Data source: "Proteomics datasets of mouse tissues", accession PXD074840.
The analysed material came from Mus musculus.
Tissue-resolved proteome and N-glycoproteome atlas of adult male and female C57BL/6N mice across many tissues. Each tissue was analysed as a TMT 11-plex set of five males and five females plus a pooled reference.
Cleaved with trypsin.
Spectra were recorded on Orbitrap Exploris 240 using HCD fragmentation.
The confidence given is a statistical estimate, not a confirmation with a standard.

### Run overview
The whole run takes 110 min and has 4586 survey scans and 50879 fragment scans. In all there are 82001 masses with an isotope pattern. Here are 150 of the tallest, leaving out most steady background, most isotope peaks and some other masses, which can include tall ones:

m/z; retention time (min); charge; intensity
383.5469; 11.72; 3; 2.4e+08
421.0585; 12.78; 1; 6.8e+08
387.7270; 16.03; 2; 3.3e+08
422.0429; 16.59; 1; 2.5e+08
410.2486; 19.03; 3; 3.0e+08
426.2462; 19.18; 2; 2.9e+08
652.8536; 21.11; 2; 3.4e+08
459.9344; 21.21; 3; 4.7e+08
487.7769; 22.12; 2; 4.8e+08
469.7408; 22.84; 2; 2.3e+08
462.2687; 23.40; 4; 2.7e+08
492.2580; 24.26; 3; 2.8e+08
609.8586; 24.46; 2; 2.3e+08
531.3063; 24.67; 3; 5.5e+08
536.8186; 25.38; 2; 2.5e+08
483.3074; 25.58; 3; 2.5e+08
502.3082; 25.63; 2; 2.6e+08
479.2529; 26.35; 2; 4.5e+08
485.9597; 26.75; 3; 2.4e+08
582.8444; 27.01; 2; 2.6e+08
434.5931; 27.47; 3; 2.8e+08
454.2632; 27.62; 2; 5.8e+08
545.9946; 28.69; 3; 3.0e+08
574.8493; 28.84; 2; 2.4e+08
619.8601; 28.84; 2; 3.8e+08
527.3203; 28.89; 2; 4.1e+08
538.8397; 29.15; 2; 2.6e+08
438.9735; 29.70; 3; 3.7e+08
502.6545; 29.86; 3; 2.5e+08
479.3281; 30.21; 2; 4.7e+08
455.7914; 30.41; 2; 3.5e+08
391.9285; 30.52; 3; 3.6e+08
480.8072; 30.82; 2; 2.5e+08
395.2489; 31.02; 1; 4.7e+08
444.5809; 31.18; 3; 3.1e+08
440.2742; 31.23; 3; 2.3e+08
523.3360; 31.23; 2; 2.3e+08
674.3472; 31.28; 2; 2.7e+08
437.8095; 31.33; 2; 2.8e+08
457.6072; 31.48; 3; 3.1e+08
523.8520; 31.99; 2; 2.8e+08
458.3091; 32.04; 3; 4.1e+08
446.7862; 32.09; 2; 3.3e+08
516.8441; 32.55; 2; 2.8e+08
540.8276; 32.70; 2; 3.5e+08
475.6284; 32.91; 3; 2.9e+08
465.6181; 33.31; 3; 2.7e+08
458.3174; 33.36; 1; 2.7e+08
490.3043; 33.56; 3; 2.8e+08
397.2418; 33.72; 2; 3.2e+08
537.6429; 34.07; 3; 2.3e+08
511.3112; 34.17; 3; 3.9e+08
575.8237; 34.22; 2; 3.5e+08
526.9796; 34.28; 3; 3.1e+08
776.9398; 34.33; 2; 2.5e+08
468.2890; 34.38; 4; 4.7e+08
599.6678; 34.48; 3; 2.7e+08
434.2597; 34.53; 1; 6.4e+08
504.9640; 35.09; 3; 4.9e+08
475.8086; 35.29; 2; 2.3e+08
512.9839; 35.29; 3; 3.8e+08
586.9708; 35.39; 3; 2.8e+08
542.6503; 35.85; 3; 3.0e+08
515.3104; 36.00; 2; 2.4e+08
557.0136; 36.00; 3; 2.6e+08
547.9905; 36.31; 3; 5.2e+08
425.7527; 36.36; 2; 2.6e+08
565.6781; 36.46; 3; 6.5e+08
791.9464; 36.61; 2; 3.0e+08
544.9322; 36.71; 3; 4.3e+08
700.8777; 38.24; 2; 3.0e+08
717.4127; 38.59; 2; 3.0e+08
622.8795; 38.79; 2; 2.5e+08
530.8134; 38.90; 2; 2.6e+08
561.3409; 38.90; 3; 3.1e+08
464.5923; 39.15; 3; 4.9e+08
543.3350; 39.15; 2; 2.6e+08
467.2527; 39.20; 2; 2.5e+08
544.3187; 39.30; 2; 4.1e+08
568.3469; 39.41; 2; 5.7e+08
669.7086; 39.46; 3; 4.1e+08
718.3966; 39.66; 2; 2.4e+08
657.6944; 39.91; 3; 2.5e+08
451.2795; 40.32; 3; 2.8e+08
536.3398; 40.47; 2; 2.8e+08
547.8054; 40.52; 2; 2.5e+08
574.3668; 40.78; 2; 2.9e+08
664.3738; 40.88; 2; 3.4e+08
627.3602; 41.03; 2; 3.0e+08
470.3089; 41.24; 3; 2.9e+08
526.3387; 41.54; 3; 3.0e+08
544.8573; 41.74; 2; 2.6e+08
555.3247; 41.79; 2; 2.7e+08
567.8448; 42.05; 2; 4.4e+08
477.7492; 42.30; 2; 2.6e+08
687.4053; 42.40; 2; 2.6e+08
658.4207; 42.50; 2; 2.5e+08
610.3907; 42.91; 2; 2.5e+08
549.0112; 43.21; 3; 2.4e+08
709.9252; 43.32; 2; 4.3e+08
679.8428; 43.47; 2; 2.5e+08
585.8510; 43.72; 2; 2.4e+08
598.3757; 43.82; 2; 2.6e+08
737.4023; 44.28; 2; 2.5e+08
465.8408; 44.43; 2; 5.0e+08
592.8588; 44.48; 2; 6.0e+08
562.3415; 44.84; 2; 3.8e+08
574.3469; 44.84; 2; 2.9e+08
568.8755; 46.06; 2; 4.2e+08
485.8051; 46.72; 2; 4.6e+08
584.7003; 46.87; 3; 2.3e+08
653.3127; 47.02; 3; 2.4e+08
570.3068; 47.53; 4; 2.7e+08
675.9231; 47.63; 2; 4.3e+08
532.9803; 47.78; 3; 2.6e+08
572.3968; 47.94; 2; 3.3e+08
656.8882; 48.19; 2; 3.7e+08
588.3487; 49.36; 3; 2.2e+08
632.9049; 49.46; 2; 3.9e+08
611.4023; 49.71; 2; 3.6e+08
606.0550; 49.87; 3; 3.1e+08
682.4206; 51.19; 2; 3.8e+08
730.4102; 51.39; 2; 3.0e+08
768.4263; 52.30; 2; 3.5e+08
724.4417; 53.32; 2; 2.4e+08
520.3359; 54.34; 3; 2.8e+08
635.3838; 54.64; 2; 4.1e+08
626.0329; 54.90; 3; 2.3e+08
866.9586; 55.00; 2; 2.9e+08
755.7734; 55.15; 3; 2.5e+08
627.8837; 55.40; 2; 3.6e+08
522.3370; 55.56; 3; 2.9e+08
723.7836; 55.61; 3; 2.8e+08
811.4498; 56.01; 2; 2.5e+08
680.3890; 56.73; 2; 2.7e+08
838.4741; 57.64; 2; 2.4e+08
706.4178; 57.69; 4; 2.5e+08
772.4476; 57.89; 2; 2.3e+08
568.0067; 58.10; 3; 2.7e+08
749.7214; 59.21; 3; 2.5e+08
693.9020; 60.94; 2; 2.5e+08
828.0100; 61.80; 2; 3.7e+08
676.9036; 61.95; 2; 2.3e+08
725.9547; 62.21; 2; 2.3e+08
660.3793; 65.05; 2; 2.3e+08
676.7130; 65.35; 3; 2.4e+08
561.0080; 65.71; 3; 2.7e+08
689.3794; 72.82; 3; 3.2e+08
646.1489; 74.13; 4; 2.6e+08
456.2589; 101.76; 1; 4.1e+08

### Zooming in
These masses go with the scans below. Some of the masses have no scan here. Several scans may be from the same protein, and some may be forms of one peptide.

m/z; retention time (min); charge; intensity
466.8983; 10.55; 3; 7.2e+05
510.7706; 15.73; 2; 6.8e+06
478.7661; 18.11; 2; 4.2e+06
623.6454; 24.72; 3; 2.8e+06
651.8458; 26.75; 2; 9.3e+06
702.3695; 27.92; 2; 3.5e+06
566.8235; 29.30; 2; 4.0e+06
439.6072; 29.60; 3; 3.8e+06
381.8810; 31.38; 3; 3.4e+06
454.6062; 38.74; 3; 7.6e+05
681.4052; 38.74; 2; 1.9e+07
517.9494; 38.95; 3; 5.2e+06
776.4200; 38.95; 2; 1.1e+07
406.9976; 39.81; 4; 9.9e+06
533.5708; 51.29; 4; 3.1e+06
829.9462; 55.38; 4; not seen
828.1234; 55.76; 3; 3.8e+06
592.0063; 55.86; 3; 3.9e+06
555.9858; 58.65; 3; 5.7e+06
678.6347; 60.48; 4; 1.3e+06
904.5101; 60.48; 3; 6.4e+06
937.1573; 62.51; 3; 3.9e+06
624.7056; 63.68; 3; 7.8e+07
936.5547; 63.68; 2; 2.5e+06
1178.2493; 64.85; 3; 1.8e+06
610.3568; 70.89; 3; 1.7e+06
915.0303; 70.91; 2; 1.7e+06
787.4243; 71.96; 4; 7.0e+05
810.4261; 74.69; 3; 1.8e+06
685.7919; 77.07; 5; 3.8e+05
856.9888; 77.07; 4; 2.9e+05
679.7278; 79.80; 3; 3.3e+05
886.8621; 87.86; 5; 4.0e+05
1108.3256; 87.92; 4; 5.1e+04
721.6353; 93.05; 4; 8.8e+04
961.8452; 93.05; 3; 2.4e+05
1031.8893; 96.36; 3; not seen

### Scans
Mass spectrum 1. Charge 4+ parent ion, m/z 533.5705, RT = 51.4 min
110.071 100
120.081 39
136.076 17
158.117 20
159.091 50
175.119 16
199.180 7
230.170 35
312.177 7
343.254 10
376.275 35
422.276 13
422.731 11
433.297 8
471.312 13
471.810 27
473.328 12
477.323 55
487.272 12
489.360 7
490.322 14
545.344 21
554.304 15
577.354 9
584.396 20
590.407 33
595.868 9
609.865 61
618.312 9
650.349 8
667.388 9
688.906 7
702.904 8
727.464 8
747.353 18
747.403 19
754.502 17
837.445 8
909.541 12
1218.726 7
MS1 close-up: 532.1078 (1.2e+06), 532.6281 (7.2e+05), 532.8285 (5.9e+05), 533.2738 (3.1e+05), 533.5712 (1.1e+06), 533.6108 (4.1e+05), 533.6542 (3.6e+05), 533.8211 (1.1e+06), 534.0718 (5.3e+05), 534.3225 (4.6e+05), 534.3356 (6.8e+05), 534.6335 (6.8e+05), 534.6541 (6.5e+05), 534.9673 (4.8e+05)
Proposed peptide: [TMT6plex]-K[TMT6plex]ANAVFEWHITK[TMT6plex] 99%
Assignments: 376.275 is y1 | 477.323 is y2 | 590.407 is y3 | 727.464 is y4 | 422.276 is b4 2+ | 471.810 is b5 2+ | 545.344 is b6 2+ | 1218.726 is b7 | 609.865 is b7 2+ | 702.904 is b8 2+ | 754.502 is b3-H2O | 110.071 is immonium H | 120.081 is immonium F | 159.091 is immonium W | 230.170 is cleaved tag

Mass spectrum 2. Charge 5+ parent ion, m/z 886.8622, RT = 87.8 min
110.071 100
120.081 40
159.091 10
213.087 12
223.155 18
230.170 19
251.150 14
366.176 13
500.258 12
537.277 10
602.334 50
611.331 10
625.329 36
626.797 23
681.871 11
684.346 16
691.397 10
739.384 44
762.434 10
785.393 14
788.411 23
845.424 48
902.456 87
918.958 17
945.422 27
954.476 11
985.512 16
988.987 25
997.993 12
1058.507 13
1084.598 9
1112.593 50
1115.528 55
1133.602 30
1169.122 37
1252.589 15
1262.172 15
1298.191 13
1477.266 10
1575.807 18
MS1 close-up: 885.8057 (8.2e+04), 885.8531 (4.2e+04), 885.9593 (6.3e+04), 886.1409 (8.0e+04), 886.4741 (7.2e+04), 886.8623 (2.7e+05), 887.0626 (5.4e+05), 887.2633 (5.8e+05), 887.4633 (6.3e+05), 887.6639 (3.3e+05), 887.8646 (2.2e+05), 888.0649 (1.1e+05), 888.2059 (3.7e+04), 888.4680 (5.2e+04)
Proposed peptide: [TMT6plex]-LSGDWNPLHIDPDFASVAGFEK[TMT6plex]PILHGLC[Carbamidomethyl]TFGFSAR 99%
Assignments: 537.277 is y5 | 684.346 is y6 | 785.393 is y7 | 945.422 is y8 | 1058.507 is y9 | 1115.528 is y10 | 1252.589 is y11 | 626.797 is y11 2+ | 1575.807 is y14 | 1133.602 is y18 2+ | 1169.122 is y19 2+ | 1262.172 is y21 2+ | 1477.266 is y25 2+ | 602.334 is b4 | 788.411 is b5 | 902.456 is b6 | 1112.593 is b8 | 625.329 is b9 2+ | 681.871 is b10 2+ | 739.384 is b11 2+ | 845.424 is b13 2+ | 918.958 is b14 2+ | 954.476 is b15 2+ | 997.993 is b16 2+ | 988.987 is b16-H2O 2+ | 1084.598 is a8 | 213.087 is internal-DP | 223.155 is internal-LH-CO | 251.150 is internal-LH | 366.176 is internal-HID | 691.397 is internal-GFEK[TMT6plex] | 110.071 is immonium H | 120.081 is immonium F | 159.091 is immonium W | 230.170 is cleaved tag

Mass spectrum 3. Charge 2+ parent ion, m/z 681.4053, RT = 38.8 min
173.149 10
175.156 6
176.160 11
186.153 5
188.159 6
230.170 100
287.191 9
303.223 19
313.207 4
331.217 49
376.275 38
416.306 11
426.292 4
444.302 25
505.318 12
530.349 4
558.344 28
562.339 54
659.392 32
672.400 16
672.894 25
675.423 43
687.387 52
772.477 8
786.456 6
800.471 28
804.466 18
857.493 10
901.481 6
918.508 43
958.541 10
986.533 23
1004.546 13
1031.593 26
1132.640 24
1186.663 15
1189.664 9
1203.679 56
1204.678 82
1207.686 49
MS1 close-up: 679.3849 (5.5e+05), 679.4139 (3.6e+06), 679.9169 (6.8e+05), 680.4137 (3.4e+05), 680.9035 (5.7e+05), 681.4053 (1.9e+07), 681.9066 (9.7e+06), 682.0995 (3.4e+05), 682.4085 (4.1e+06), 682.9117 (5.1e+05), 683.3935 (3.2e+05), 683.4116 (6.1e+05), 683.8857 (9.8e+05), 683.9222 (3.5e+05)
Proposed peptide: [TMT6plex]-TINELGEK[TMT6plex] 99%
Assignments: 376.275 is y1 | 505.318 is y2 | 562.339 is y3 | 675.423 is y4 | 804.466 is y5 | 918.508 is y6 | 1031.593 is y7 | 331.217 is b1 | 444.302 is b2 | 558.344 is b3 | 687.387 is b4 | 800.471 is b5 | 857.493 is b6 | 986.533 is b7 | 786.456 is y5-H2O | 901.481 is y6-NH3 | 426.292 is b2-H2O | 303.223 is a1 | 416.306 is a2 | 530.349 is a3 | 659.392 is a4 | 772.477 is a5 | 958.541 is a7 | 672.400 is parent-H2O 2+ | 672.894 is parent-NH3 2+ | 230.170 is cleaved tag

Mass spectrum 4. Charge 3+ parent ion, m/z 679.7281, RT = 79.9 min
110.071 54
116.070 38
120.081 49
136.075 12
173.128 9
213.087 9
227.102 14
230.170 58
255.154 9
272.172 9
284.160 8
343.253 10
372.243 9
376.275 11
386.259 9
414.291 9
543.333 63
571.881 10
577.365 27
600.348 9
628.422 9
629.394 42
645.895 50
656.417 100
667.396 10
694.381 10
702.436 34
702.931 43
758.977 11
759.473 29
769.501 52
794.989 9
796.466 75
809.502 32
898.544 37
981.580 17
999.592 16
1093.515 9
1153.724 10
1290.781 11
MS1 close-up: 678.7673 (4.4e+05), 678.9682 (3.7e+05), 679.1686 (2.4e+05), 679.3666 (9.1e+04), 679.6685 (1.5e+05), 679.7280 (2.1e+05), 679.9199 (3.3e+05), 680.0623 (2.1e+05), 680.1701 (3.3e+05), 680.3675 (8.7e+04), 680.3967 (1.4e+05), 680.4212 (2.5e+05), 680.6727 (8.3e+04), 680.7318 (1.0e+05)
Proposed peptide: unknown
Seems to contain ions of: [TMT6plex]-IAELLETVTLIHK[TMT6plex]PVSLQPR/4 at m/z 679.67, with 272.172 is y2 | 414.291 is b2 | 543.333 is b3 | 600.348 is y5 | 656.417 is b4 | 769.501 is b5 | 796.466 is y7 | 898.544 is b6 | 999.592 is b7 | 1153.724 is y8 | 1290.781 is y9

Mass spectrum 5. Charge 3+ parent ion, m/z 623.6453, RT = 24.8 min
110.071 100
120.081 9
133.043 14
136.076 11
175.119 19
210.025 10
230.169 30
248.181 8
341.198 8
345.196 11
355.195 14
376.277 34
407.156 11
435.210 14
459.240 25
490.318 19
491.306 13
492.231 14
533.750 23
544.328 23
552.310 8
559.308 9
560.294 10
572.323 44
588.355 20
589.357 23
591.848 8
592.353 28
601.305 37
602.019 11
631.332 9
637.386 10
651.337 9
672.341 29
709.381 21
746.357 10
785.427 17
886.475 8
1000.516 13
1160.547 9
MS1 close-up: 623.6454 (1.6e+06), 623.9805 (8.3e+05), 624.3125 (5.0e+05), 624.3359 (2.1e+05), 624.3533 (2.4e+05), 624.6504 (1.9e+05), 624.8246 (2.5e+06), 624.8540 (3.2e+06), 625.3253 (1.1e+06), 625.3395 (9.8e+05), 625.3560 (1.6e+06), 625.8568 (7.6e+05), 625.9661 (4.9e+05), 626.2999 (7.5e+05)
Proposed peptide: [TMT6plex]-N[Deamidated]NIHC[Carbamidomethyl]NTIAPNAGSR 95%
Assignments: 175.119 is y1 | 601.305 is y6 | 672.341 is y7 | 785.427 is y8 | 886.475 is y9 | 1000.516 is y10 | 1160.547 is y11 | 345.196 is b1 | 459.240 is b2 | 572.323 is b3 | 709.381 is b4 | 355.195 is b4 2+ | 435.210 is b5 2+ | 492.231 is b6 2+ | 533.750 is b7-H2O 2+ | 544.328 is a3 | 110.071 is immonium H | 133.043 is immonium C(cam) | 230.169 is cleaved tag

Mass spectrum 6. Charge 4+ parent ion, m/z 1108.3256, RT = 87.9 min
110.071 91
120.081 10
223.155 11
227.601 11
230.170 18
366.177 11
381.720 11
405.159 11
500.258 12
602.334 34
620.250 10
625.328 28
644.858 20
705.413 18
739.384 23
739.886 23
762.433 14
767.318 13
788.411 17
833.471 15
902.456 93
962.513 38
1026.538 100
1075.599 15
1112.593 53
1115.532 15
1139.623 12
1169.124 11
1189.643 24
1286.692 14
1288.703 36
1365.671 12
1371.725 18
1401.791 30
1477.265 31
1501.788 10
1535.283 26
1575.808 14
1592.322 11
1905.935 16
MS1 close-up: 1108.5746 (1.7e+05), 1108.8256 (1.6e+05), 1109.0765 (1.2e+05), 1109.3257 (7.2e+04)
The same neutral mass as scan 2, at another charge and at about the same time. Shared peaks include scan 2's b6, b8, b9 2+, b11 2+, y10, y14, y19 2+ and y25 2+.
Proposed peptide: [TMT6plex]-LSGDWNPLHIDPDFASVAGFEK[TMT6plex]PILHGLC[Carbamidomethyl]TFGFSAR 90%
Assignments: 1115.532 is y10 | 1365.671 is y12 | 739.886 is y13 2+ | 1575.808 is y14 | 1169.124 is y19 2+ | 1477.265 is y25 2+ | 602.334 is b4 | 788.411 is b5 | 902.456 is b6 | 1112.593 is b8 | 625.328 is b9 2+ | 739.384 is b11 2+ | 366.177 is internal-HID | 110.071 is immonium H | 120.081 is immonium F | 230.170 is cleaved tag

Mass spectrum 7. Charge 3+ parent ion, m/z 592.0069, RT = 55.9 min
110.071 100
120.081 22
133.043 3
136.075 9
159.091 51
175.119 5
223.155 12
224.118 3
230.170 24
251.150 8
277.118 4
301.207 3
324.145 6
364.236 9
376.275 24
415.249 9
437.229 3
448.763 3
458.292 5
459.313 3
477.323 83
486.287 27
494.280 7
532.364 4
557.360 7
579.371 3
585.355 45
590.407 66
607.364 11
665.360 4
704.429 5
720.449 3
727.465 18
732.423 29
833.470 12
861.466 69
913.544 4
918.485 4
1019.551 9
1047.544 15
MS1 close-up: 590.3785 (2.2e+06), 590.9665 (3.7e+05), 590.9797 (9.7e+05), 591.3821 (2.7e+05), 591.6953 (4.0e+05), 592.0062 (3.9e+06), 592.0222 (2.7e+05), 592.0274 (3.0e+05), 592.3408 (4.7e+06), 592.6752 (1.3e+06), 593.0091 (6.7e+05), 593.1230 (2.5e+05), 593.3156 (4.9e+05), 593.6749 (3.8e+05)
Against scan 1, the neutral mass is about 357.25 Da lighter. The peaks in common include that scan's y1, y2, y3 and y4. Moved by the same mass: that scan's b7 to 861.466 (b6 here).
Proposed peptide: [TMT6plex]-ANAVFEWHITK[TMT6plex] 99%
Assignments: 376.275 is y1 | 477.323 is y2 | 590.407 is y3 | 727.465 is y4 | 364.236 is y4 2+ | 913.544 is y5 | 301.207 is b1 | 415.249 is b2 | 486.287 is b3 | 585.355 is b4 | 732.423 is b5 | 861.466 is b6 | 1047.544 is b7 | 459.313 is y2-H2O | 448.763 is y5-NH3 2+ | 458.292 is a3 | 557.360 is a4 | 704.429 is a5 | 833.470 is a6 | 1019.551 is a7 | 223.155 is internal-HI-CO | 251.150 is internal-HI | 277.118 is internal-FE | 324.145 is internal-WH | 437.229 is internal-WHI | 110.071 is immonium H | 120.081 is immonium F | 159.091 is immonium W | 230.170 is cleaved tag

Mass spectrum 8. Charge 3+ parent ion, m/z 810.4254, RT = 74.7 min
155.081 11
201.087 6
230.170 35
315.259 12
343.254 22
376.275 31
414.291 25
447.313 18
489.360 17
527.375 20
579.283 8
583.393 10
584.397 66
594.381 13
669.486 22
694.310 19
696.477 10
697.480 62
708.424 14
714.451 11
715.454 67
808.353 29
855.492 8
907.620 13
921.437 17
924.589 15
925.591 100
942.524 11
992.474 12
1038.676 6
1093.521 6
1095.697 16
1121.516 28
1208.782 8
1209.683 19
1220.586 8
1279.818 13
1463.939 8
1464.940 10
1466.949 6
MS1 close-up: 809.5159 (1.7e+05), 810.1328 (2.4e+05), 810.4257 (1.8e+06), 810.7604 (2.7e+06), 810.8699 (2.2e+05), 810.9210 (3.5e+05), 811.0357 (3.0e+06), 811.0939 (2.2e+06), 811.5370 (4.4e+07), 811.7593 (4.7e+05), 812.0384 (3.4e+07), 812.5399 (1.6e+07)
Proposed peptide: [TMT6plex]-SMMN[Deamidated]GGLAEVPGLSFNFAK[TMT6plex] 99%
Assignments: 376.275 is y1 | 447.313 is y2 | 594.381 is y3 | 708.424 is y4 | 855.492 is y5 | 942.524 is y6 | 1209.683 is y9 | 579.283 is b3 | 694.310 is b4 | 808.353 is b6 | 921.437 is b7 | 992.474 is b8 | 1121.516 is b9 | 1220.586 is b10 | 1093.521 is a9 | 230.170 is cleaved tag

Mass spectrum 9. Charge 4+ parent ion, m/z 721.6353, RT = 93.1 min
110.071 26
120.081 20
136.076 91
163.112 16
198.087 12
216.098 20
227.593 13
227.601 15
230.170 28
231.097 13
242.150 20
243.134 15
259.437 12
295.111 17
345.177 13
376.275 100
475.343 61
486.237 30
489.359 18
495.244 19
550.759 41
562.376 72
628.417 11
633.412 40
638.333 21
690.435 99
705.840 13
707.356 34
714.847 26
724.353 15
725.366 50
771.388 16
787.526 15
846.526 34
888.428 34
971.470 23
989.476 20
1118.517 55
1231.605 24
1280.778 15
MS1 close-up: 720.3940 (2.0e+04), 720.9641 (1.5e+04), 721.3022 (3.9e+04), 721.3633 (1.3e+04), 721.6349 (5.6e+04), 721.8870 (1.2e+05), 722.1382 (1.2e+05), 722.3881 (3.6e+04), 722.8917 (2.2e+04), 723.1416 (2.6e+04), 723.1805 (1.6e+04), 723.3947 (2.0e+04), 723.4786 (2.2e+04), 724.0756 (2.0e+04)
Proposed peptide: [TMT6plex]-SFSSSYTELQSIMYALGVGASVK[TMT6plex] 99%
Assignments: 376.275 is y1 | 475.343 is y2 | 562.376 is y3 | 633.412 is y4 | 690.435 is y5 | 846.526 is y7 | 638.333 is b4 | 725.366 is b5 | 888.428 is b6 | 989.476 is b7 | 1118.517 is b8 | 1231.605 is b9 | 707.356 is b5-H2O | 971.470 is b7-H2O | 198.087 is internal-QS-H2O | 216.098 is internal-QS | 231.097 is internal-TE | 242.150 is internal-LQ | 243.134 is internal-EL | 295.111 is internal-MY | 120.081 is immonium F | 136.076 is immonium Y | 230.170 is cleaved tag

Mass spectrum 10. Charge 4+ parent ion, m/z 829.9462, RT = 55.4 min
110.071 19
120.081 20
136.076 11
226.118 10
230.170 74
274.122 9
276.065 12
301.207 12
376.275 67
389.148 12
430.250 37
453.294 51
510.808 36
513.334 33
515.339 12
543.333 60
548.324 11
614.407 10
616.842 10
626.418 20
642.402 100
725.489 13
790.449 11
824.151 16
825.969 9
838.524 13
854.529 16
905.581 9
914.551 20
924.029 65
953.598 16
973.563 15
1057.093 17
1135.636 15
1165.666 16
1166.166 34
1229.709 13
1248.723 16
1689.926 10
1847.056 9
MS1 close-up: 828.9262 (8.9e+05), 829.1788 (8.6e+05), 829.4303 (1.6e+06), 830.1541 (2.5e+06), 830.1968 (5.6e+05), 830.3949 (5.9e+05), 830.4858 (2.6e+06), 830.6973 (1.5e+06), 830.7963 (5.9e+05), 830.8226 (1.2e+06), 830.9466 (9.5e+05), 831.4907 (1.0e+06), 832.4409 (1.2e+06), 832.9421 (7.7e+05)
Proposed peptide: IC[Carbamidomethyl]DFSNASK[TMT6plex]PQTIQESTGGIVEVLHK[TMT6plex] 90%
Assignments: 376.275 is y1 | 513.334 is y2 | 626.418 is y3 | 725.489 is y4 | 854.529 is y5 | 953.598 is y6 | 274.122 is b2 | 389.148 is b3 | 110.071 is immonium H | 120.081 is immonium F | 230.170 is cleaved tag

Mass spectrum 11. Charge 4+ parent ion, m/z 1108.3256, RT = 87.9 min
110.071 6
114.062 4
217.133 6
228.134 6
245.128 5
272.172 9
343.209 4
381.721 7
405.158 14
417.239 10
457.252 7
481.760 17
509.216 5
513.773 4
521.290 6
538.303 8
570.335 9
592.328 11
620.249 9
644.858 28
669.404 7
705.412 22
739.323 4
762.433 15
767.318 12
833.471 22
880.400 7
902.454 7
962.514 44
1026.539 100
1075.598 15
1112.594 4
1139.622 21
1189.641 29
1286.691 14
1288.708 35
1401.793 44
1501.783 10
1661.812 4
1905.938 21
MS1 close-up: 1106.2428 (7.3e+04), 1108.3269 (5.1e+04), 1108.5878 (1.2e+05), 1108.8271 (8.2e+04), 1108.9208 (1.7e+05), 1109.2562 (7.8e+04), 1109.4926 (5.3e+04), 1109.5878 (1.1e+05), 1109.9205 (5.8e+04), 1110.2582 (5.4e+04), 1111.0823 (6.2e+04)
Proposed peptide: [TMT6plex]-LSGDWNPLHIDPDFASVAGFEK[TMT6plex]PILHGLC[Carbamidomethyl]TFGFSAR 60%; another sequence or form 40%
Assignments: 902.454 is b6 | 1112.594 is b8 | 1288.708 is y22-H2O 2+ | 1905.938 is y32-H2O 2+ | 110.071 is immonium H

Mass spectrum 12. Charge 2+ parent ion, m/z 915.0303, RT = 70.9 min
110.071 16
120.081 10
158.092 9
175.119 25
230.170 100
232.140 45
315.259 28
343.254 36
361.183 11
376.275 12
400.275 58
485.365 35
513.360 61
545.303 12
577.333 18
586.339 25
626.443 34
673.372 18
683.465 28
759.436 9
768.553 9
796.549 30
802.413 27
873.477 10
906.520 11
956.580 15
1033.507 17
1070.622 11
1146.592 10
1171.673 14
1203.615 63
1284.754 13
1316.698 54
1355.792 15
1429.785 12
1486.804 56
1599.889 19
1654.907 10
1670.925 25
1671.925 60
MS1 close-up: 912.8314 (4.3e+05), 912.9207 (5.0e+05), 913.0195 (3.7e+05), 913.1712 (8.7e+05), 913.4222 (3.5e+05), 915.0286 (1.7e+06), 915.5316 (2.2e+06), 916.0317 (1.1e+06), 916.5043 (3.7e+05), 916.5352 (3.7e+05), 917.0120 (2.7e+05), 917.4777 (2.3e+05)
Proposed peptide: [TMT6plex]-LGILGLC[Carbamidomethyl]NTLAIEGR 99%
Assignments: 175.119 is y1 | 232.140 is y2 | 361.183 is y3 | 545.303 is y5 | 759.436 is y7 | 873.477 is y8 | 1033.507 is y9 | 1146.592 is y10 | 1203.615 is y11 | 1316.698 is y12 | 1429.785 is y13 | 1486.804 is y14 | 343.254 is b1 | 400.275 is b2 | 513.360 is b3 | 626.443 is b4 | 683.465 is b5 | 796.549 is b6 | 956.580 is b7 | 1070.622 is b8 | 1171.673 is b9 | 1284.754 is b10 | 1355.792 is b11 | 158.092 is y1-NH3 | 315.259 is a1 | 485.365 is a3 | 768.553 is a6 | 906.520 is parent-NH3 2+ | 230.170 is cleaved tag

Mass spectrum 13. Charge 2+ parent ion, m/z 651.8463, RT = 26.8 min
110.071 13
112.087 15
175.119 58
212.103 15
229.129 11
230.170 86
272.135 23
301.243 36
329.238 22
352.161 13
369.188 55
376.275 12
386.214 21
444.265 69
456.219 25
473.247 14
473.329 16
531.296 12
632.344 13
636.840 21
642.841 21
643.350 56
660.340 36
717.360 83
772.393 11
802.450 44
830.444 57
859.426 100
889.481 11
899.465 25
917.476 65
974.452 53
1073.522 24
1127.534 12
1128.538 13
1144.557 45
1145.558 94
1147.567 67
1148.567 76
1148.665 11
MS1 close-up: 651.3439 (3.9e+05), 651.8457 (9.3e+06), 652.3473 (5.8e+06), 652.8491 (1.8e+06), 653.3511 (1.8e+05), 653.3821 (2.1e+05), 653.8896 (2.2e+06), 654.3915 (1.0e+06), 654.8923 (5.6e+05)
Proposed peptide: [TMT6plex]-VDSEGISPNR 99%
Assignments: 175.119 is y1 | 386.214 is y3 | 473.247 is y4 | 643.350 is y6 | 772.393 is y7 | 859.426 is y8 | 974.452 is y9 | 329.238 is b1 | 444.265 is b2 | 531.296 is b3 | 660.340 is b4 | 717.360 is b5 | 830.444 is b6 | 917.476 is b7 | 272.135 is y2-NH3 | 369.188 is y3-NH3 | 456.219 is y4-NH3 | 899.465 is b7-H2O | 301.243 is a1 | 632.344 is a4 | 802.450 is a6 | 889.481 is a7 | 642.841 is parent-H2O 2+ | 212.103 is internal-PN | 112.087 is immonium R-NH3 | 230.170 is cleaved tag

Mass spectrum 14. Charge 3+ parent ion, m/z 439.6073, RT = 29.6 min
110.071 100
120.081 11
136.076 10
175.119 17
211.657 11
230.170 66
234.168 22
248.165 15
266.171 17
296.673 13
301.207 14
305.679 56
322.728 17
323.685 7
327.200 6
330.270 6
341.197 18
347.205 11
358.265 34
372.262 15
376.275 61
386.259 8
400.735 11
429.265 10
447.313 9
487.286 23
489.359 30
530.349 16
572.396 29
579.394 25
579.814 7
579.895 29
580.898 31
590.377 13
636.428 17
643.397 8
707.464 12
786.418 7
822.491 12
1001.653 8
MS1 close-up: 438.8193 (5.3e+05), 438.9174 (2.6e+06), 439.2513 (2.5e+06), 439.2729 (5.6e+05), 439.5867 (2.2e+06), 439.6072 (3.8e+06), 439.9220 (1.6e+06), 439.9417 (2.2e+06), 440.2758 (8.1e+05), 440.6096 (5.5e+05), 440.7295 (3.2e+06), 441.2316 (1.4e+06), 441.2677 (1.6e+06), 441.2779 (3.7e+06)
Proposed peptide: HK[TMT6plex]DAFLK[TMT6plex] 99%
Assignments: 376.275 is y1 | 489.359 is y2 | 636.428 is y3 | 707.464 is y4 | 822.491 is y5 | 590.377 is y6 2+ | 248.165 is b2 2+ | 305.679 is b3 2+ | 341.197 is b4 2+ | 358.265 is y1-H2O | 296.673 is b3-H2O 2+ | 110.071 is immonium H | 120.081 is immonium F | 230.170 is cleaved tag

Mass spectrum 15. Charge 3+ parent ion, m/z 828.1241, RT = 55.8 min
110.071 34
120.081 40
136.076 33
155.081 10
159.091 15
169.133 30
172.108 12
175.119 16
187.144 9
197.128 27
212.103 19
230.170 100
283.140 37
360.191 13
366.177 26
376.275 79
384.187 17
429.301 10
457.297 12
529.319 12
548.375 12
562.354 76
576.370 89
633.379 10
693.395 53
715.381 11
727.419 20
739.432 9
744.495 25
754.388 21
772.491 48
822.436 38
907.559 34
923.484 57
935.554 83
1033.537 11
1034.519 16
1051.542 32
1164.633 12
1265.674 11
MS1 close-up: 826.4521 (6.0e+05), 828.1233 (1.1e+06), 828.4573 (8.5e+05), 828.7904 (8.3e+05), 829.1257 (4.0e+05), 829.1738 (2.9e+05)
Proposed peptide: FAK[TMT6plex]PVYPGQTLQTEMWK[TMT6plex] 99%
Assignments: 376.275 is y1 | 562.354 is y2 | 693.395 is y3 | 822.436 is y4 | 923.484 is y5 | 1051.542 is y6 | 1164.633 is y7 | 1265.674 is y8 | 576.370 is b3 | 772.491 is b5 | 935.554 is b6 | 1033.537 is y6-H2O | 1034.519 is y6-NH3 | 548.375 is a3 | 744.495 is a5 | 907.559 is a6 | 155.081 is internal-PG | 169.133 is internal-PV-CO | 197.128 is internal-PV | 283.140 is internal-PGQ | 360.191 is internal-PVY | 384.187 is internal-PGQT | 429.301 is internal-AK[TMT6plex] | 120.081 is immonium F | 136.076 is immonium Y | 159.091 is immonium W | 230.170 is cleaved tag

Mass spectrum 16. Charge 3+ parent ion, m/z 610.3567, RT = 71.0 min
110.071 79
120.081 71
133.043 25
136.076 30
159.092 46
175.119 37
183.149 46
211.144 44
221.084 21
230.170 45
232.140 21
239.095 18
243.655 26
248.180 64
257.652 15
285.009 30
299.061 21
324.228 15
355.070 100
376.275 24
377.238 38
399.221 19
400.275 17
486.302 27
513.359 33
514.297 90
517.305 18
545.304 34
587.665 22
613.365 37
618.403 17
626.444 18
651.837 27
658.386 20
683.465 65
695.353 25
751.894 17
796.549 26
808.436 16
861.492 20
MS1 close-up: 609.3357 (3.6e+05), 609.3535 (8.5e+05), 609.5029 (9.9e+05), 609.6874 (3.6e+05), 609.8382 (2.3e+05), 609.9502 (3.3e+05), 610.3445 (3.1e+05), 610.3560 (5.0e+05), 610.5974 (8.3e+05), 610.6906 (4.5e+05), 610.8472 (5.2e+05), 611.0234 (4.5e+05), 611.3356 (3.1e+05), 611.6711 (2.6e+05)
The same neutral mass as scan 12, at another charge and at about the same time. Recurring here: that scan's b2, b3, b4, b5, b6, y1, y2 and y5.
Proposed peptide: [TMT6plex]-LGILGLC[Carbamidomethyl]NTLAIEGR 99%
Assignments: 175.119 is y1 | 232.140 is y2 | 545.304 is y5 | 658.386 is y6 | 400.275 is b2 | 513.359 is b3 | 626.444 is b4 | 683.465 is b5 | 796.549 is b6 | 133.043 is immonium C(cam) | 230.170 is cleaved tag

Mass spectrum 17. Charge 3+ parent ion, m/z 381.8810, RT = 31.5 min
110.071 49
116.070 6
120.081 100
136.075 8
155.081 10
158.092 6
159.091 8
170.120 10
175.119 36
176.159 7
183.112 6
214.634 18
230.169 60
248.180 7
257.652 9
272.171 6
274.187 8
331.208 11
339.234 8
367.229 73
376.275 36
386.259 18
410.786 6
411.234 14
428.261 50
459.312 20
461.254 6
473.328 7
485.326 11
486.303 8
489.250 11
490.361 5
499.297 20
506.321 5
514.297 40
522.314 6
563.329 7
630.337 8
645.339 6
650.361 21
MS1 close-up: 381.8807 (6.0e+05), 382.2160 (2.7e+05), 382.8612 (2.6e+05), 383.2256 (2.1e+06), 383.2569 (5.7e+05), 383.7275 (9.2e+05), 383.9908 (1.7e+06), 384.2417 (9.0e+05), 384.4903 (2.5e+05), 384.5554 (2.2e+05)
Proposed peptide: [TMT6plex]-HFMAPGVR 99%
Assignments: 175.119 is y1 | 274.187 is y2 | 331.208 is y3 | 428.261 is y4 | 214.634 is y4 2+ | 499.297 is y5 | 630.337 is y6 | 367.229 is b1 | 514.297 is b2 | 257.652 is b2 2+ | 645.339 is b3 | 158.092 is y1-NH3 | 411.234 is y4-NH3 | 339.234 is a1 | 486.303 is a2 | 155.081 is internal-PG | 110.071 is immonium H | 120.081 is immonium F | 230.169 is cleaved tag

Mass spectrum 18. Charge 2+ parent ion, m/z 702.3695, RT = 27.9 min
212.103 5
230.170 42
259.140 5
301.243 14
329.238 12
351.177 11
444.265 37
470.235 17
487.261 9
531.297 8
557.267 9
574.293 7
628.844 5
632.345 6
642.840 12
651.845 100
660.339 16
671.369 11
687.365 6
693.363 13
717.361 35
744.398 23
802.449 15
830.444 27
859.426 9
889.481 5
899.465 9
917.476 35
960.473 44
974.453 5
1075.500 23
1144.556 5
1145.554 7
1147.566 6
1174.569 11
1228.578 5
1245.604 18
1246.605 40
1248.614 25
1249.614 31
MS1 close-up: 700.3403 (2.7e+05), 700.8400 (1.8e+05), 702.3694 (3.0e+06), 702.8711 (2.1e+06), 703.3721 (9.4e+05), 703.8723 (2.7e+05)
Against scan 13, the neutral mass is about 101.05 Da heavier. Recurring here: scan 13's b1, b2, b3, b4, b5, b6 and b7. Moved by the same mass: that scan's y3 to 487.261 (y4 here), y4 to 574.293 (y5 here), y6 to 744.398 (y7 here), y8 to 960.473 (y9 here), y9 to 1075.500 (y10 here).
Proposed peptide: [TMT6plex]-VDSEGISPNRT 99%
Assignments: 487.261 is y4 | 574.293 is y5 | 744.398 is y7 | 960.473 is y9 | 1075.500 is y10 | 329.238 is b1 | 444.265 is b2 | 531.297 is b3 | 660.339 is b4 | 717.361 is b5 | 830.444 is b6 | 917.476 is b7 | 642.840 is b10 2+ | 259.140 is y2-NH3 | 470.235 is y4-NH3 | 557.267 is y5-NH3 | 899.465 is b7-H2O | 301.243 is a1 | 632.345 is a4 | 802.449 is a6 | 889.481 is a7 | 693.363 is parent-H2O 2+ | 212.103 is internal-PN | 230.170 is cleaved tag

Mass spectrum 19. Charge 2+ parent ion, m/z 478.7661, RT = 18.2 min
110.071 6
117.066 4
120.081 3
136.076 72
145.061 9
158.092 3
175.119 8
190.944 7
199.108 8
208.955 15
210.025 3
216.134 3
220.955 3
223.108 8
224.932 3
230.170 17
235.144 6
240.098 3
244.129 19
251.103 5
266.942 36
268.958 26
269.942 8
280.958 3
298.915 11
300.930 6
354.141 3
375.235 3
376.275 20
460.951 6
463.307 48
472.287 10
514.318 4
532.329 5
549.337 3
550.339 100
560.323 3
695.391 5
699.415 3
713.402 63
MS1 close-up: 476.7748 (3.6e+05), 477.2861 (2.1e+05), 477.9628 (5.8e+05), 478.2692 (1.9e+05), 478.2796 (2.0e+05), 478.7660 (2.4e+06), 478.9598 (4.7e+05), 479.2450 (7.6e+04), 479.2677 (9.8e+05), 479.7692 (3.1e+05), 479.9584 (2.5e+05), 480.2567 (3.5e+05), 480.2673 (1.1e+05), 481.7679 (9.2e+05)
Proposed peptide: [Acetyl]-SGRAAPLSR 50%; another sequence or form 50%
Assignments: 175.119 is y1 | 375.235 is y3 | 472.287 is y4 | 695.391 is b7 | 158.092 is y1-NH3

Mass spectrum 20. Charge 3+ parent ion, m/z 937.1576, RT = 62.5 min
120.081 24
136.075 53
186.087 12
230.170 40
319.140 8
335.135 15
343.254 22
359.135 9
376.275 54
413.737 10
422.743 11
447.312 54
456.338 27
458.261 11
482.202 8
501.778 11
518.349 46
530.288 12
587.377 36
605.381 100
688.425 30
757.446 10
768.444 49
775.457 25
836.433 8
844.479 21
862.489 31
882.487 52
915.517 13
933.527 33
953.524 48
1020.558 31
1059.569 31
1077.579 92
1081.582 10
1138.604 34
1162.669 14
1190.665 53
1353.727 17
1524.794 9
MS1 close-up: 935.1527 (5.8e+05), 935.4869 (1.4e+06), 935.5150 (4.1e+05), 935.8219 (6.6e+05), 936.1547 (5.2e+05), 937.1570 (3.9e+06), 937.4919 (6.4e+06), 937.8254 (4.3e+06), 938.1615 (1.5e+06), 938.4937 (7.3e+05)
Proposed peptide: [TMT6plex]-ILMTSSASGIYGNFGQANYSAAK[TMT6plex] 99%
Assignments: 376.275 is y1 | 447.312 is y2 | 518.349 is y3 | 605.381 is y4 | 768.444 is y5 | 882.487 is y6 | 953.524 is y7 | 1081.582 is y8 | 1138.604 is y9 | 343.254 is b1 | 456.338 is b2 | 587.377 is b3 | 688.425 is b4 | 775.457 is b5 | 862.489 is b6 | 933.527 is b7 | 1020.558 is b8 | 1077.579 is b9 | 1190.665 is b10 | 1353.727 is b11 | 1524.794 is b13 | 757.446 is b5-H2O | 844.479 is b6-H2O | 915.517 is b7-H2O | 1059.569 is b9-H2O | 1162.669 is a10 | 186.087 is internal-GQ | 319.140 is internal-GNF | 335.135 is internal-YGN | 482.202 is internal-YGNF | 120.081 is immonium F | 136.075 is immonium Y | 230.170 is cleaved tag

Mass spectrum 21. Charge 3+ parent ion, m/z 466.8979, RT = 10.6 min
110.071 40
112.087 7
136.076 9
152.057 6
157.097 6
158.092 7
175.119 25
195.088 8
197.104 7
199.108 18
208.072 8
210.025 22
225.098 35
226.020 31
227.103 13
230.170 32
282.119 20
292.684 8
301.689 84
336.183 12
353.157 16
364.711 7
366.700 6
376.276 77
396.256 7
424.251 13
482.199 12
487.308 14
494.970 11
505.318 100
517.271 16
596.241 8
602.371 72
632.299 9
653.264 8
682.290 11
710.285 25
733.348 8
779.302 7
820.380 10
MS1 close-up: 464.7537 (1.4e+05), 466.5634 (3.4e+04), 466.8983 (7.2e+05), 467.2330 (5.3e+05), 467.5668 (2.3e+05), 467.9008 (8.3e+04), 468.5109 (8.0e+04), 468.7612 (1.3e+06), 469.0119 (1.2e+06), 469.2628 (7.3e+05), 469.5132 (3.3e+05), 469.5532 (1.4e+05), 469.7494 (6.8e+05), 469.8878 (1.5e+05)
Proposed peptide: SHGAEGGGGSPEK[TMT6plex] 99%
Assignments: 376.276 is y1 | 505.318 is y2 | 602.371 is y3 | 301.689 is y3 2+ | 225.098 is b2 | 282.119 is b3 | 353.157 is b4 | 482.199 is b5 | 596.241 is b7 | 653.264 is b8 | 710.285 is b9 | 487.308 is y2-H2O | 292.684 is y3-H2O 2+ | 364.711 is y5-H2O 2+ | 779.302 is b10-H2O | 197.104 is a2 | 682.290 is a9 | 195.088 is internal-HG | 199.108 is internal-PE-CO | 227.103 is internal-PE | 110.071 is immonium H | 230.170 is cleaved tag

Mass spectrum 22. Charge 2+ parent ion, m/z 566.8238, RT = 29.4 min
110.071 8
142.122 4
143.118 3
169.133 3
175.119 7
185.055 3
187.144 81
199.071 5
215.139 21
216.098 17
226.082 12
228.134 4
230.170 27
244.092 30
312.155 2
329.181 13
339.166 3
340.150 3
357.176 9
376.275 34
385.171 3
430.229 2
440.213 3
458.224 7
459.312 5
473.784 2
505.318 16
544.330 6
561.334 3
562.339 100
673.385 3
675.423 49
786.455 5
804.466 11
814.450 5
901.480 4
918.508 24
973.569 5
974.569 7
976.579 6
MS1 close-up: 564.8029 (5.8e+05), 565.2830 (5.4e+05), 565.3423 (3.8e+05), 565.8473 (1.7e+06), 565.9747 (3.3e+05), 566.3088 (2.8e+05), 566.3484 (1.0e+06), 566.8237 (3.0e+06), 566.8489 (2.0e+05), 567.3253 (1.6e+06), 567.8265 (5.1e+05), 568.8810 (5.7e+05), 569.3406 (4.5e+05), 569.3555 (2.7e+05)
Compared with scan 3, this peptide measures about 229.16 Da lighter. The peaks in common include that scan's y1, y2, y3, y4, y5 and y6. Shifted by that mass: scan 3's b2 to 215.139, b3 to 329.181, b4 to 458.224.
Proposed peptide: TINELGEK[TMT6plex] 99%
Assignments: 376.275 is y1 | 505.318 is y2 | 562.339 is y3 | 675.423 is y4 | 804.466 is y5 | 918.508 is y6 | 215.139 is b2 | 329.181 is b3 | 458.224 is b4 | 544.330 is y3-H2O | 786.455 is y5-H2O | 901.480 is y6-NH3 | 312.155 is b3-NH3 | 440.213 is b4-H2O | 187.144 is a2 | 430.229 is a4 | 216.098 is internal-NE-CO | 226.082 is internal-NE-H2O | 228.134 is internal-IN | 244.092 is internal-NE | 339.166 is internal-INE-H2O | 357.176 is internal-INE | 230.170 is cleaved tag

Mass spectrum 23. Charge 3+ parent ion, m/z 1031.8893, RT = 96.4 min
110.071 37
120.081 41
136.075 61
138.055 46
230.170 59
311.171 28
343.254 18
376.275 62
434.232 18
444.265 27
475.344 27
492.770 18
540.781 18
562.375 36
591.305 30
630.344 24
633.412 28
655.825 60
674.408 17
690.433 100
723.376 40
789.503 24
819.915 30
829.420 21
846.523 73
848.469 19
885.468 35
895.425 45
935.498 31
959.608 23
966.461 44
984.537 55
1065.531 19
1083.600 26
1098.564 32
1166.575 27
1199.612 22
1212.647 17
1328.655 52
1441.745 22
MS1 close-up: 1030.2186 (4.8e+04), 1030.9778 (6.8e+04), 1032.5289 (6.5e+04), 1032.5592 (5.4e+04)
Relative to scan 9, the neutral mass is about 210.13 Da heavier. Recurring here: that scan's y1, y2, y3, y4, y5 and y7. Shifted by that mass: scan 9's b4 to 848.469 (b6 here), b5 to 935.498 (b7 here), b6 to 1098.564 (b8 here), b7 to 1199.612 (b9 here), b8 to 1328.655 (b10 here).
Proposed peptide: [TMT6plex]-LPSFSSSYTELQSIMYALGVGASVK[TMT6plex] 99%
Assignments: 376.275 is y1 | 475.344 is y2 | 562.375 is y3 | 633.412 is y4 | 690.433 is y5 | 789.503 is y6 | 846.523 is y7 | 959.608 is y8 | 343.254 is b1 | 674.408 is b4 | 848.469 is b6 | 935.498 is b7 | 1098.564 is b8 | 1199.612 is b9 | 1328.655 is b10 | 1441.745 is b11 | 120.081 is immonium F | 136.075 is immonium Y | 230.170 is cleaved tag

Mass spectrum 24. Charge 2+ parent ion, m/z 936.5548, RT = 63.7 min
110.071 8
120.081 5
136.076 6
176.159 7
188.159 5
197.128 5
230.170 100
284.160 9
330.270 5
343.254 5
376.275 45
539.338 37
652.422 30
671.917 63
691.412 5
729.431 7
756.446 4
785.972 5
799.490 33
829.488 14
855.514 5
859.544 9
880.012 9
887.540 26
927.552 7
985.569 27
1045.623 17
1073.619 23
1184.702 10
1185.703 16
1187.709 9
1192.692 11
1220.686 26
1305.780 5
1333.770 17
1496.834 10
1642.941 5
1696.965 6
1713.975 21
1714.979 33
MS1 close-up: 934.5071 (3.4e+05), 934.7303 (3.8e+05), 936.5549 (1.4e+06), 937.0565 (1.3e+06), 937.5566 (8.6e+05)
Proposed peptide: [TMT6plex]-IVNEAVIWGGEVK[TMT6plex] 90%
Assignments: 376.275 is y1 | 1187.709 is y9 | 343.254 is b1 | 756.446 is b5 | 855.514 is b6 | 1496.834 is b12 | 539.338 is b3-NH3 | 927.552 is parent-H2O 2+ | 230.170 is cleaved tag

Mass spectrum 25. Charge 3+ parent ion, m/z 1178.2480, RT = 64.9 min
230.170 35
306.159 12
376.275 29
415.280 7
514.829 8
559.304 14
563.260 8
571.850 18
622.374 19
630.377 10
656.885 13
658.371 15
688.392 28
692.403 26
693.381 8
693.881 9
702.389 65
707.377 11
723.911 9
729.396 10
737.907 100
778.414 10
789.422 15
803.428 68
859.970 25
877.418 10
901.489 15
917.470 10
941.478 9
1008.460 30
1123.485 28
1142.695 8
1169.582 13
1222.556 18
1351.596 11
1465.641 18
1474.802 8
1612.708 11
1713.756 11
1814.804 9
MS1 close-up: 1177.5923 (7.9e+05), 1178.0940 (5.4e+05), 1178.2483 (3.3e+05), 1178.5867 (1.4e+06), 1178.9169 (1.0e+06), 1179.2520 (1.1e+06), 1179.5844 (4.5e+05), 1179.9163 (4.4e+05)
Proposed peptide: [TMT6plex]-LK[TMT6plex]EAQNTC[Carbamidomethyl]AMLTTFNEVDMSNIQEMR 99%
Assignments: 306.159 is y2 | 563.260 is y4 | 877.418 is y7 | 1008.460 is y8 | 1123.485 is y9 | 1222.556 is y10 | 1351.596 is y11 | 1465.641 is y12 | 1612.708 is y13 | 1713.756 is y14 | 1814.804 is y15 | 415.280 is b3 2+ | 514.829 is b5 2+ | 1142.695 is b6 | 571.850 is b6 2+ | 622.374 is b7 2+ | 702.389 is b8 2+ | 1474.802 is b9 | 737.907 is b9 2+ | 803.428 is b10 2+ | 859.970 is b11 2+ | 693.381 is b8-H2O 2+ | 693.881 is b8-NH3 2+ | 729.396 is b9-NH3 2+ | 901.489 is b12-H2O 2+ | 230.170 is cleaved tag

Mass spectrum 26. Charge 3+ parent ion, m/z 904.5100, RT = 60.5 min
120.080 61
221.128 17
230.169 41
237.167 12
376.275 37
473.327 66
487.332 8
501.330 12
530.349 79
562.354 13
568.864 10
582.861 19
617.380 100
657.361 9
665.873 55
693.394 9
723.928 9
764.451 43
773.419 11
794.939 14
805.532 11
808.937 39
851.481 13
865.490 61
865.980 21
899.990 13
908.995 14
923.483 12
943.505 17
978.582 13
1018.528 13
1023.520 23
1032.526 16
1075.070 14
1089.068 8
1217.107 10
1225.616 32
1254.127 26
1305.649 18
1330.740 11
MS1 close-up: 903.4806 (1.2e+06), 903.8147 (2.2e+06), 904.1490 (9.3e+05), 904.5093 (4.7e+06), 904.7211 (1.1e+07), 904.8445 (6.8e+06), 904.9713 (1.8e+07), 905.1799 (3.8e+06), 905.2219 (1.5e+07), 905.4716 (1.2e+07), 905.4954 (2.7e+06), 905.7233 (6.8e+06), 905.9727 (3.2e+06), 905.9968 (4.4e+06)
Compared with scan 15, the neutral mass is about 229.16 Da heavier. The peaks in common include that scan's y1, y2, y3 and y5. Shifted by that mass: that scan's b3 to 805.532.
Proposed peptide: [TMT6plex]-FAK[TMT6plex]PVYPGQTLQTEMWK[TMT6plex] 99%
Assignments: 376.275 is y1 | 562.354 is y2 | 693.394 is y3 | 923.483 is y5 | 805.532 is b3 | 501.330 is b5 2+ | 582.861 is b6 2+ | 723.928 is b9 2+ | 120.080 is immonium F | 230.169 is cleaved tag
Probable second peptide in the scan: [TMT6plex]-RYRLPSNVDQSALSC[Carbamidomethyl]SLSADGMLTFSGPK[TMT6plex]/4 at m/z 904.72, with 473.327 is y2 | 530.349 is y3 | 617.380 is y4 | 764.451 is y5 | 865.490 is y6 | 978.582 is y7 | 1330.740 is b9

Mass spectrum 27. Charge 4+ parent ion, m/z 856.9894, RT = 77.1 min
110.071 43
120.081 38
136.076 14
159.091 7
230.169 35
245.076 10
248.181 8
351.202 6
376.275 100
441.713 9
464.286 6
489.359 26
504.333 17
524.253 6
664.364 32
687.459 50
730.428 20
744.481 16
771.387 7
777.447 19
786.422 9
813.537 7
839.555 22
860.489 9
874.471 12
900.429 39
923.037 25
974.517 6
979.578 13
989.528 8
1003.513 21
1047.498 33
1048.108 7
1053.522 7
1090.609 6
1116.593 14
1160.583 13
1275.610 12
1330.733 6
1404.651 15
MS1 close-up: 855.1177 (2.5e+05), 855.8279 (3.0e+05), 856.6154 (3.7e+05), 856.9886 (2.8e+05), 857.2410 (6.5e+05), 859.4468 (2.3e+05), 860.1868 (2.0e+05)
Proposed peptide: [TMT6plex]-EVITSDELLTHLGNC[Carbamidomethyl]LLSIK[TMT6plex]PQEK[TMT6plex] 90%
Assignments: 376.275 is y1 | 730.428 is y4 | 923.037 is y12 2+ | 979.578 is y13 2+ | 1048.108 is y14 2+ | 874.471 is b6 | 1003.513 is b7 | 1116.593 is b8 | 1330.733 is b10 | 110.071 is immonium H | 230.169 is cleaved tag

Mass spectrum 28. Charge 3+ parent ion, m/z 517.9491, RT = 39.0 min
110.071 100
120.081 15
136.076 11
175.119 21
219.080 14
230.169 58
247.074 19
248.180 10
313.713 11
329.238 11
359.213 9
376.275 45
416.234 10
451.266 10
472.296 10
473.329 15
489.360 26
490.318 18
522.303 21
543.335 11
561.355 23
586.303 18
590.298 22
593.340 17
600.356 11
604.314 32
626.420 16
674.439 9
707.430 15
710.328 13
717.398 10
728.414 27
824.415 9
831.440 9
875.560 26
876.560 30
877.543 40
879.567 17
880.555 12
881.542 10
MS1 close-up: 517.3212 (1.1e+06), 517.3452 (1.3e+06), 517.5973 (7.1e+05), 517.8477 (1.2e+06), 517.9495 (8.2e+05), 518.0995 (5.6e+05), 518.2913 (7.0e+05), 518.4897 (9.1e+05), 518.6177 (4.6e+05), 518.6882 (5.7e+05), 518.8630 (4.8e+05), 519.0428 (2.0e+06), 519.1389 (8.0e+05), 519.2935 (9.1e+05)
Proposed peptide: [TMT6plex]-DATSLNQAALYR 99%
Assignments: 175.119 is y1 | 451.266 is y3 | 522.303 is y4 | 593.340 is y5 | 416.234 is b2 | 604.314 is b4 | 717.398 is b5 | 831.440 is b6 | 586.303 is b4-H2O | 136.076 is immonium Y | 230.169 is cleaved tag

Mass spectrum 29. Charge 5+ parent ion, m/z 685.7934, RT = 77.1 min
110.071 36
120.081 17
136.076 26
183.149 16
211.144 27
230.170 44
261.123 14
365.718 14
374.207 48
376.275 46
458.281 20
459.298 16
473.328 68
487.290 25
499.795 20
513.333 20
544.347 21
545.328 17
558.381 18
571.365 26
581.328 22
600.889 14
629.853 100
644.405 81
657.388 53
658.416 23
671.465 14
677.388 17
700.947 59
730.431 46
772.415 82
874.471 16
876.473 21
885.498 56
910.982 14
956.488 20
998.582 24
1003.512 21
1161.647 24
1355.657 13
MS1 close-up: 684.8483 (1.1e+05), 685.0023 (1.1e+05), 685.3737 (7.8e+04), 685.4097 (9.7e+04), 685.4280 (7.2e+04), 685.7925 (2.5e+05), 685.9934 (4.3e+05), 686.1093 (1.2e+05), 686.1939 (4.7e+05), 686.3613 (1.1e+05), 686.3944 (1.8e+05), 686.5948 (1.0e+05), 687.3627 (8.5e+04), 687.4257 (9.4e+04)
The same neutral mass as scan 27, in a different charge state and at about the same time. The peaks in common include scan 27's b6, b7, y1 and y4.
Proposed peptide: [TMT6plex]-EVITSDELLTHLGNC[Carbamidomethyl]LLSIK[TMT6plex]PQEK[TMT6plex] 99%
Assignments: 376.275 is y1 | 730.431 is y4 | 365.718 is y4 2+ | 544.347 is y5 2+ | 600.889 is y6 2+ | 644.405 is y7 2+ | 700.947 is y8 2+ | 458.281 is b2 | 571.365 is b3 | 874.471 is b6 | 1003.512 is b7 | 876.473 is b14 2+ | 956.488 is b15 2+ | 558.381 is internal-SIK[TMT6plex] | 671.465 is internal-LSIK[TMT6plex] | 110.071 is immonium H | 230.170 is cleaved tag

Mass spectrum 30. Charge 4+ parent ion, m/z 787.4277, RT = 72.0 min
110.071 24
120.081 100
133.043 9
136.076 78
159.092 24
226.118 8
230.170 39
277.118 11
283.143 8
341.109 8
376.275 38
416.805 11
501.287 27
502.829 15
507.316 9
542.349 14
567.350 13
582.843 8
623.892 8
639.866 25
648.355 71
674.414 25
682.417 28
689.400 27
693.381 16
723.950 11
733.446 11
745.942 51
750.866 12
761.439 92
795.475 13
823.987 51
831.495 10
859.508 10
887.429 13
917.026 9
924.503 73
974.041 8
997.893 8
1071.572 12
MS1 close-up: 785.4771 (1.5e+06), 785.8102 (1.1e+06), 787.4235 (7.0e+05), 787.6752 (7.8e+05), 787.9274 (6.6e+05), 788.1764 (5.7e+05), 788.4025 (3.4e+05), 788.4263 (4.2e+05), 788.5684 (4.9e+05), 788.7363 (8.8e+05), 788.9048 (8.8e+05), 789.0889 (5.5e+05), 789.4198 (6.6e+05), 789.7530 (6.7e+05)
Proposed peptide: [TMT6plex]-DGVFLYFEDNAGVIVNNK[TMT6plex]GEMK[TMT6plex] 99%
Assignments: 376.275 is y1 | 507.316 is y2 | 693.381 is y4 | 582.843 is y6 2+ | 639.866 is y7 2+ | 689.400 is y8 2+ | 745.942 is y9 2+ | 795.475 is y10 2+ | 823.987 is y11 2+ | 859.508 is y12 2+ | 974.041 is y14 2+ | 501.287 is b3 | 648.355 is b4 | 761.439 is b5 | 924.503 is b6 | 1071.572 is b7 | 733.446 is a5 | 277.118 is internal-FE | 120.081 is immonium F | 136.076 is immonium Y | 230.170 is cleaved tag

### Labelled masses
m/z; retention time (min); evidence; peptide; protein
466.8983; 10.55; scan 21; SHGAEGGGGSPEK[TMT6plex]; Mindy1
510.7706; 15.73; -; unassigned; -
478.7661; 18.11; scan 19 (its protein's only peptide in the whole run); [Acetyl]-SGRAAPLSR (only a guess); Gse1, if the peptide is right (rests on one peptide)
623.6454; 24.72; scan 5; [TMT6plex]-N[Deamidated]NIHC[Carbamidomethyl]NTIAPNAGSR; Hsd17b4
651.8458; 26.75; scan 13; [TMT6plex]-VDSEGISPNR; Hsd17b4
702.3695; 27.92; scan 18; [TMT6plex]-VDSEGISPNRT; Hsd17b4
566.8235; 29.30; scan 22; TINELGEK[TMT6plex]; Dlst
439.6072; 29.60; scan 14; HK[TMT6plex]DAFLK[TMT6plex]; Dlst
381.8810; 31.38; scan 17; [TMT6plex]-HFMAPGVR; Acot4 (or a close relative)
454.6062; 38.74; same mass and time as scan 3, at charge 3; [TMT6plex]-TINELGEK[TMT6plex]; Dlst
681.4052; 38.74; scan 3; [TMT6plex]-TINELGEK[TMT6plex]; Dlst
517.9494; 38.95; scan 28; [TMT6plex]-DATSLNQAALYR; Hsd17b4
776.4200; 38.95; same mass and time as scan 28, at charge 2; [TMT6plex]-DATSLNQAALYR; Hsd17b4
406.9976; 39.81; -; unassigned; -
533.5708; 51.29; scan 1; [TMT6plex]-K[TMT6plex]ANAVFEWHITK[TMT6plex]; Hsd17b4
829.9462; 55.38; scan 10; IC[Carbamidomethyl]DFSNASK[TMT6plex]PQTIQESTGGIVEVLHK[TMT6plex]; Hsd17b4
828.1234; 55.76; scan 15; FAK[TMT6plex]PVYPGQTLQTEMWK[TMT6plex]; Hsd17b4
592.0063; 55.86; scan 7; [TMT6plex]-ANAVFEWHITK[TMT6plex]; Hsd17b4
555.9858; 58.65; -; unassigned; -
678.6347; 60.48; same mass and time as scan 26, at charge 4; [TMT6plex]-FAK[TMT6plex]PVYPGQTLQTEMWK[TMT6plex]; Hsd17b4
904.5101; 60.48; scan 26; [TMT6plex]-FAK[TMT6plex]PVYPGQTLQTEMWK[TMT6plex]; Hsd17b4
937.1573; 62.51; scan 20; [TMT6plex]-ILMTSSASGIYGNFGQANYSAAK[TMT6plex]; Hsd17b4
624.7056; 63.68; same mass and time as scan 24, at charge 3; [TMT6plex]-IVNEAVIWGGEVK[TMT6plex]; Acot4
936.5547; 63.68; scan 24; [TMT6plex]-IVNEAVIWGGEVK[TMT6plex]; Acot4
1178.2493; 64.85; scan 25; [TMT6plex]-LK[TMT6plex]EAQNTC[Carbamidomethyl]AMLTTFNEVDMSNIQEMR; Dlst
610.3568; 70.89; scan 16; [TMT6plex]-LGILGLC[Carbamidomethyl]NTLAIEGR; Hsd17b4
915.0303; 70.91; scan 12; [TMT6plex]-LGILGLC[Carbamidomethyl]NTLAIEGR; Hsd17b4
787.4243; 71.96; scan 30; [TMT6plex]-DGVFLYFEDNAGVIVNNK[TMT6plex]GEMK[TMT6plex]; Rpl23
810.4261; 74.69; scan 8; [TMT6plex]-SMMN[Deamidated]GGLAEVPGLSFNFAK[TMT6plex]; Hsd17b4
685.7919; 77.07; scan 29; [TMT6plex]-EVITSDELLTHLGNC[Carbamidomethyl]LLSIK[TMT6plex]PQEK[TMT6plex]; Mindy1
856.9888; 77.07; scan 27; [TMT6plex]-EVITSDELLTHLGNC[Carbamidomethyl]LLSIK[TMT6plex]PQEK[TMT6plex]; Mindy1
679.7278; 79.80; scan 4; unassigned; -
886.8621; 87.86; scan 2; [TMT6plex]-LSGDWNPLHIDPDFASVAGFEK[TMT6plex]PILHGLC[Carbamidomethyl]TFGFSAR; Hsd17b4
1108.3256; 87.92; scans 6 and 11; [TMT6plex]-LSGDWNPLHIDPDFASVAGFEK[TMT6plex]PILHGLC[Carbamidomethyl]TFGFSAR; Hsd17b4
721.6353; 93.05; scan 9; [TMT6plex]-SFSSSYTELQSIMYALGVGASVK[TMT6plex]; Hsd17b4
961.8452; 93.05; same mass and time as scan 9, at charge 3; [TMT6plex]-SFSSSYTELQSIMYALGVGASVK[TMT6plex]; Hsd17b4
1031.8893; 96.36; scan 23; [TMT6plex]-LPSFSSSYTELQSIMYALGVGASVK[TMT6plex]; Hsd17b4

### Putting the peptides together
- Scans 1, 2, 5, 6, 7, 8, 9, 10, 12, 13, 15, 16, 18, 20, 23, 26 and 28: 14 peptides of Peroxisomal multifunctional enzyme type 2 (Hsd17b4, P51660). These scans cover residues 146-183, 185-199, 276-312, 331-355, 384-402, 494-541, 562-578 and 644-655 of its 735 residues. Scan 11 may belong here too.
- Scans 3, 14, 22 and 25: 3 peptides of Dihydrolipoyllysine-residue succinyltransferase component of 2-oxoglutarate dehydrogenase complex, mitochondrial (Dlst, Q9D2G2). These scans cover residues 239-264, 267-273 and 347-354 of its 454 residues.
- Scans 17 and 24: 2 peptides of Peroxisomal succinyl-coenzyme A thioesterase (Acot4, Q8BWN8). These scans cover residues 128-135 and 377-389 of its 421 residues. 1 of the peptides could also come from a close relative.
- Scans 21, 27 and 29: 2 peptides of Ubiquitin carboxyl-terminal hydrolase MINDY-1 (Mindy1, Q76LS9). These scans cover residues 159-182 and 373-385 of its 468 residues.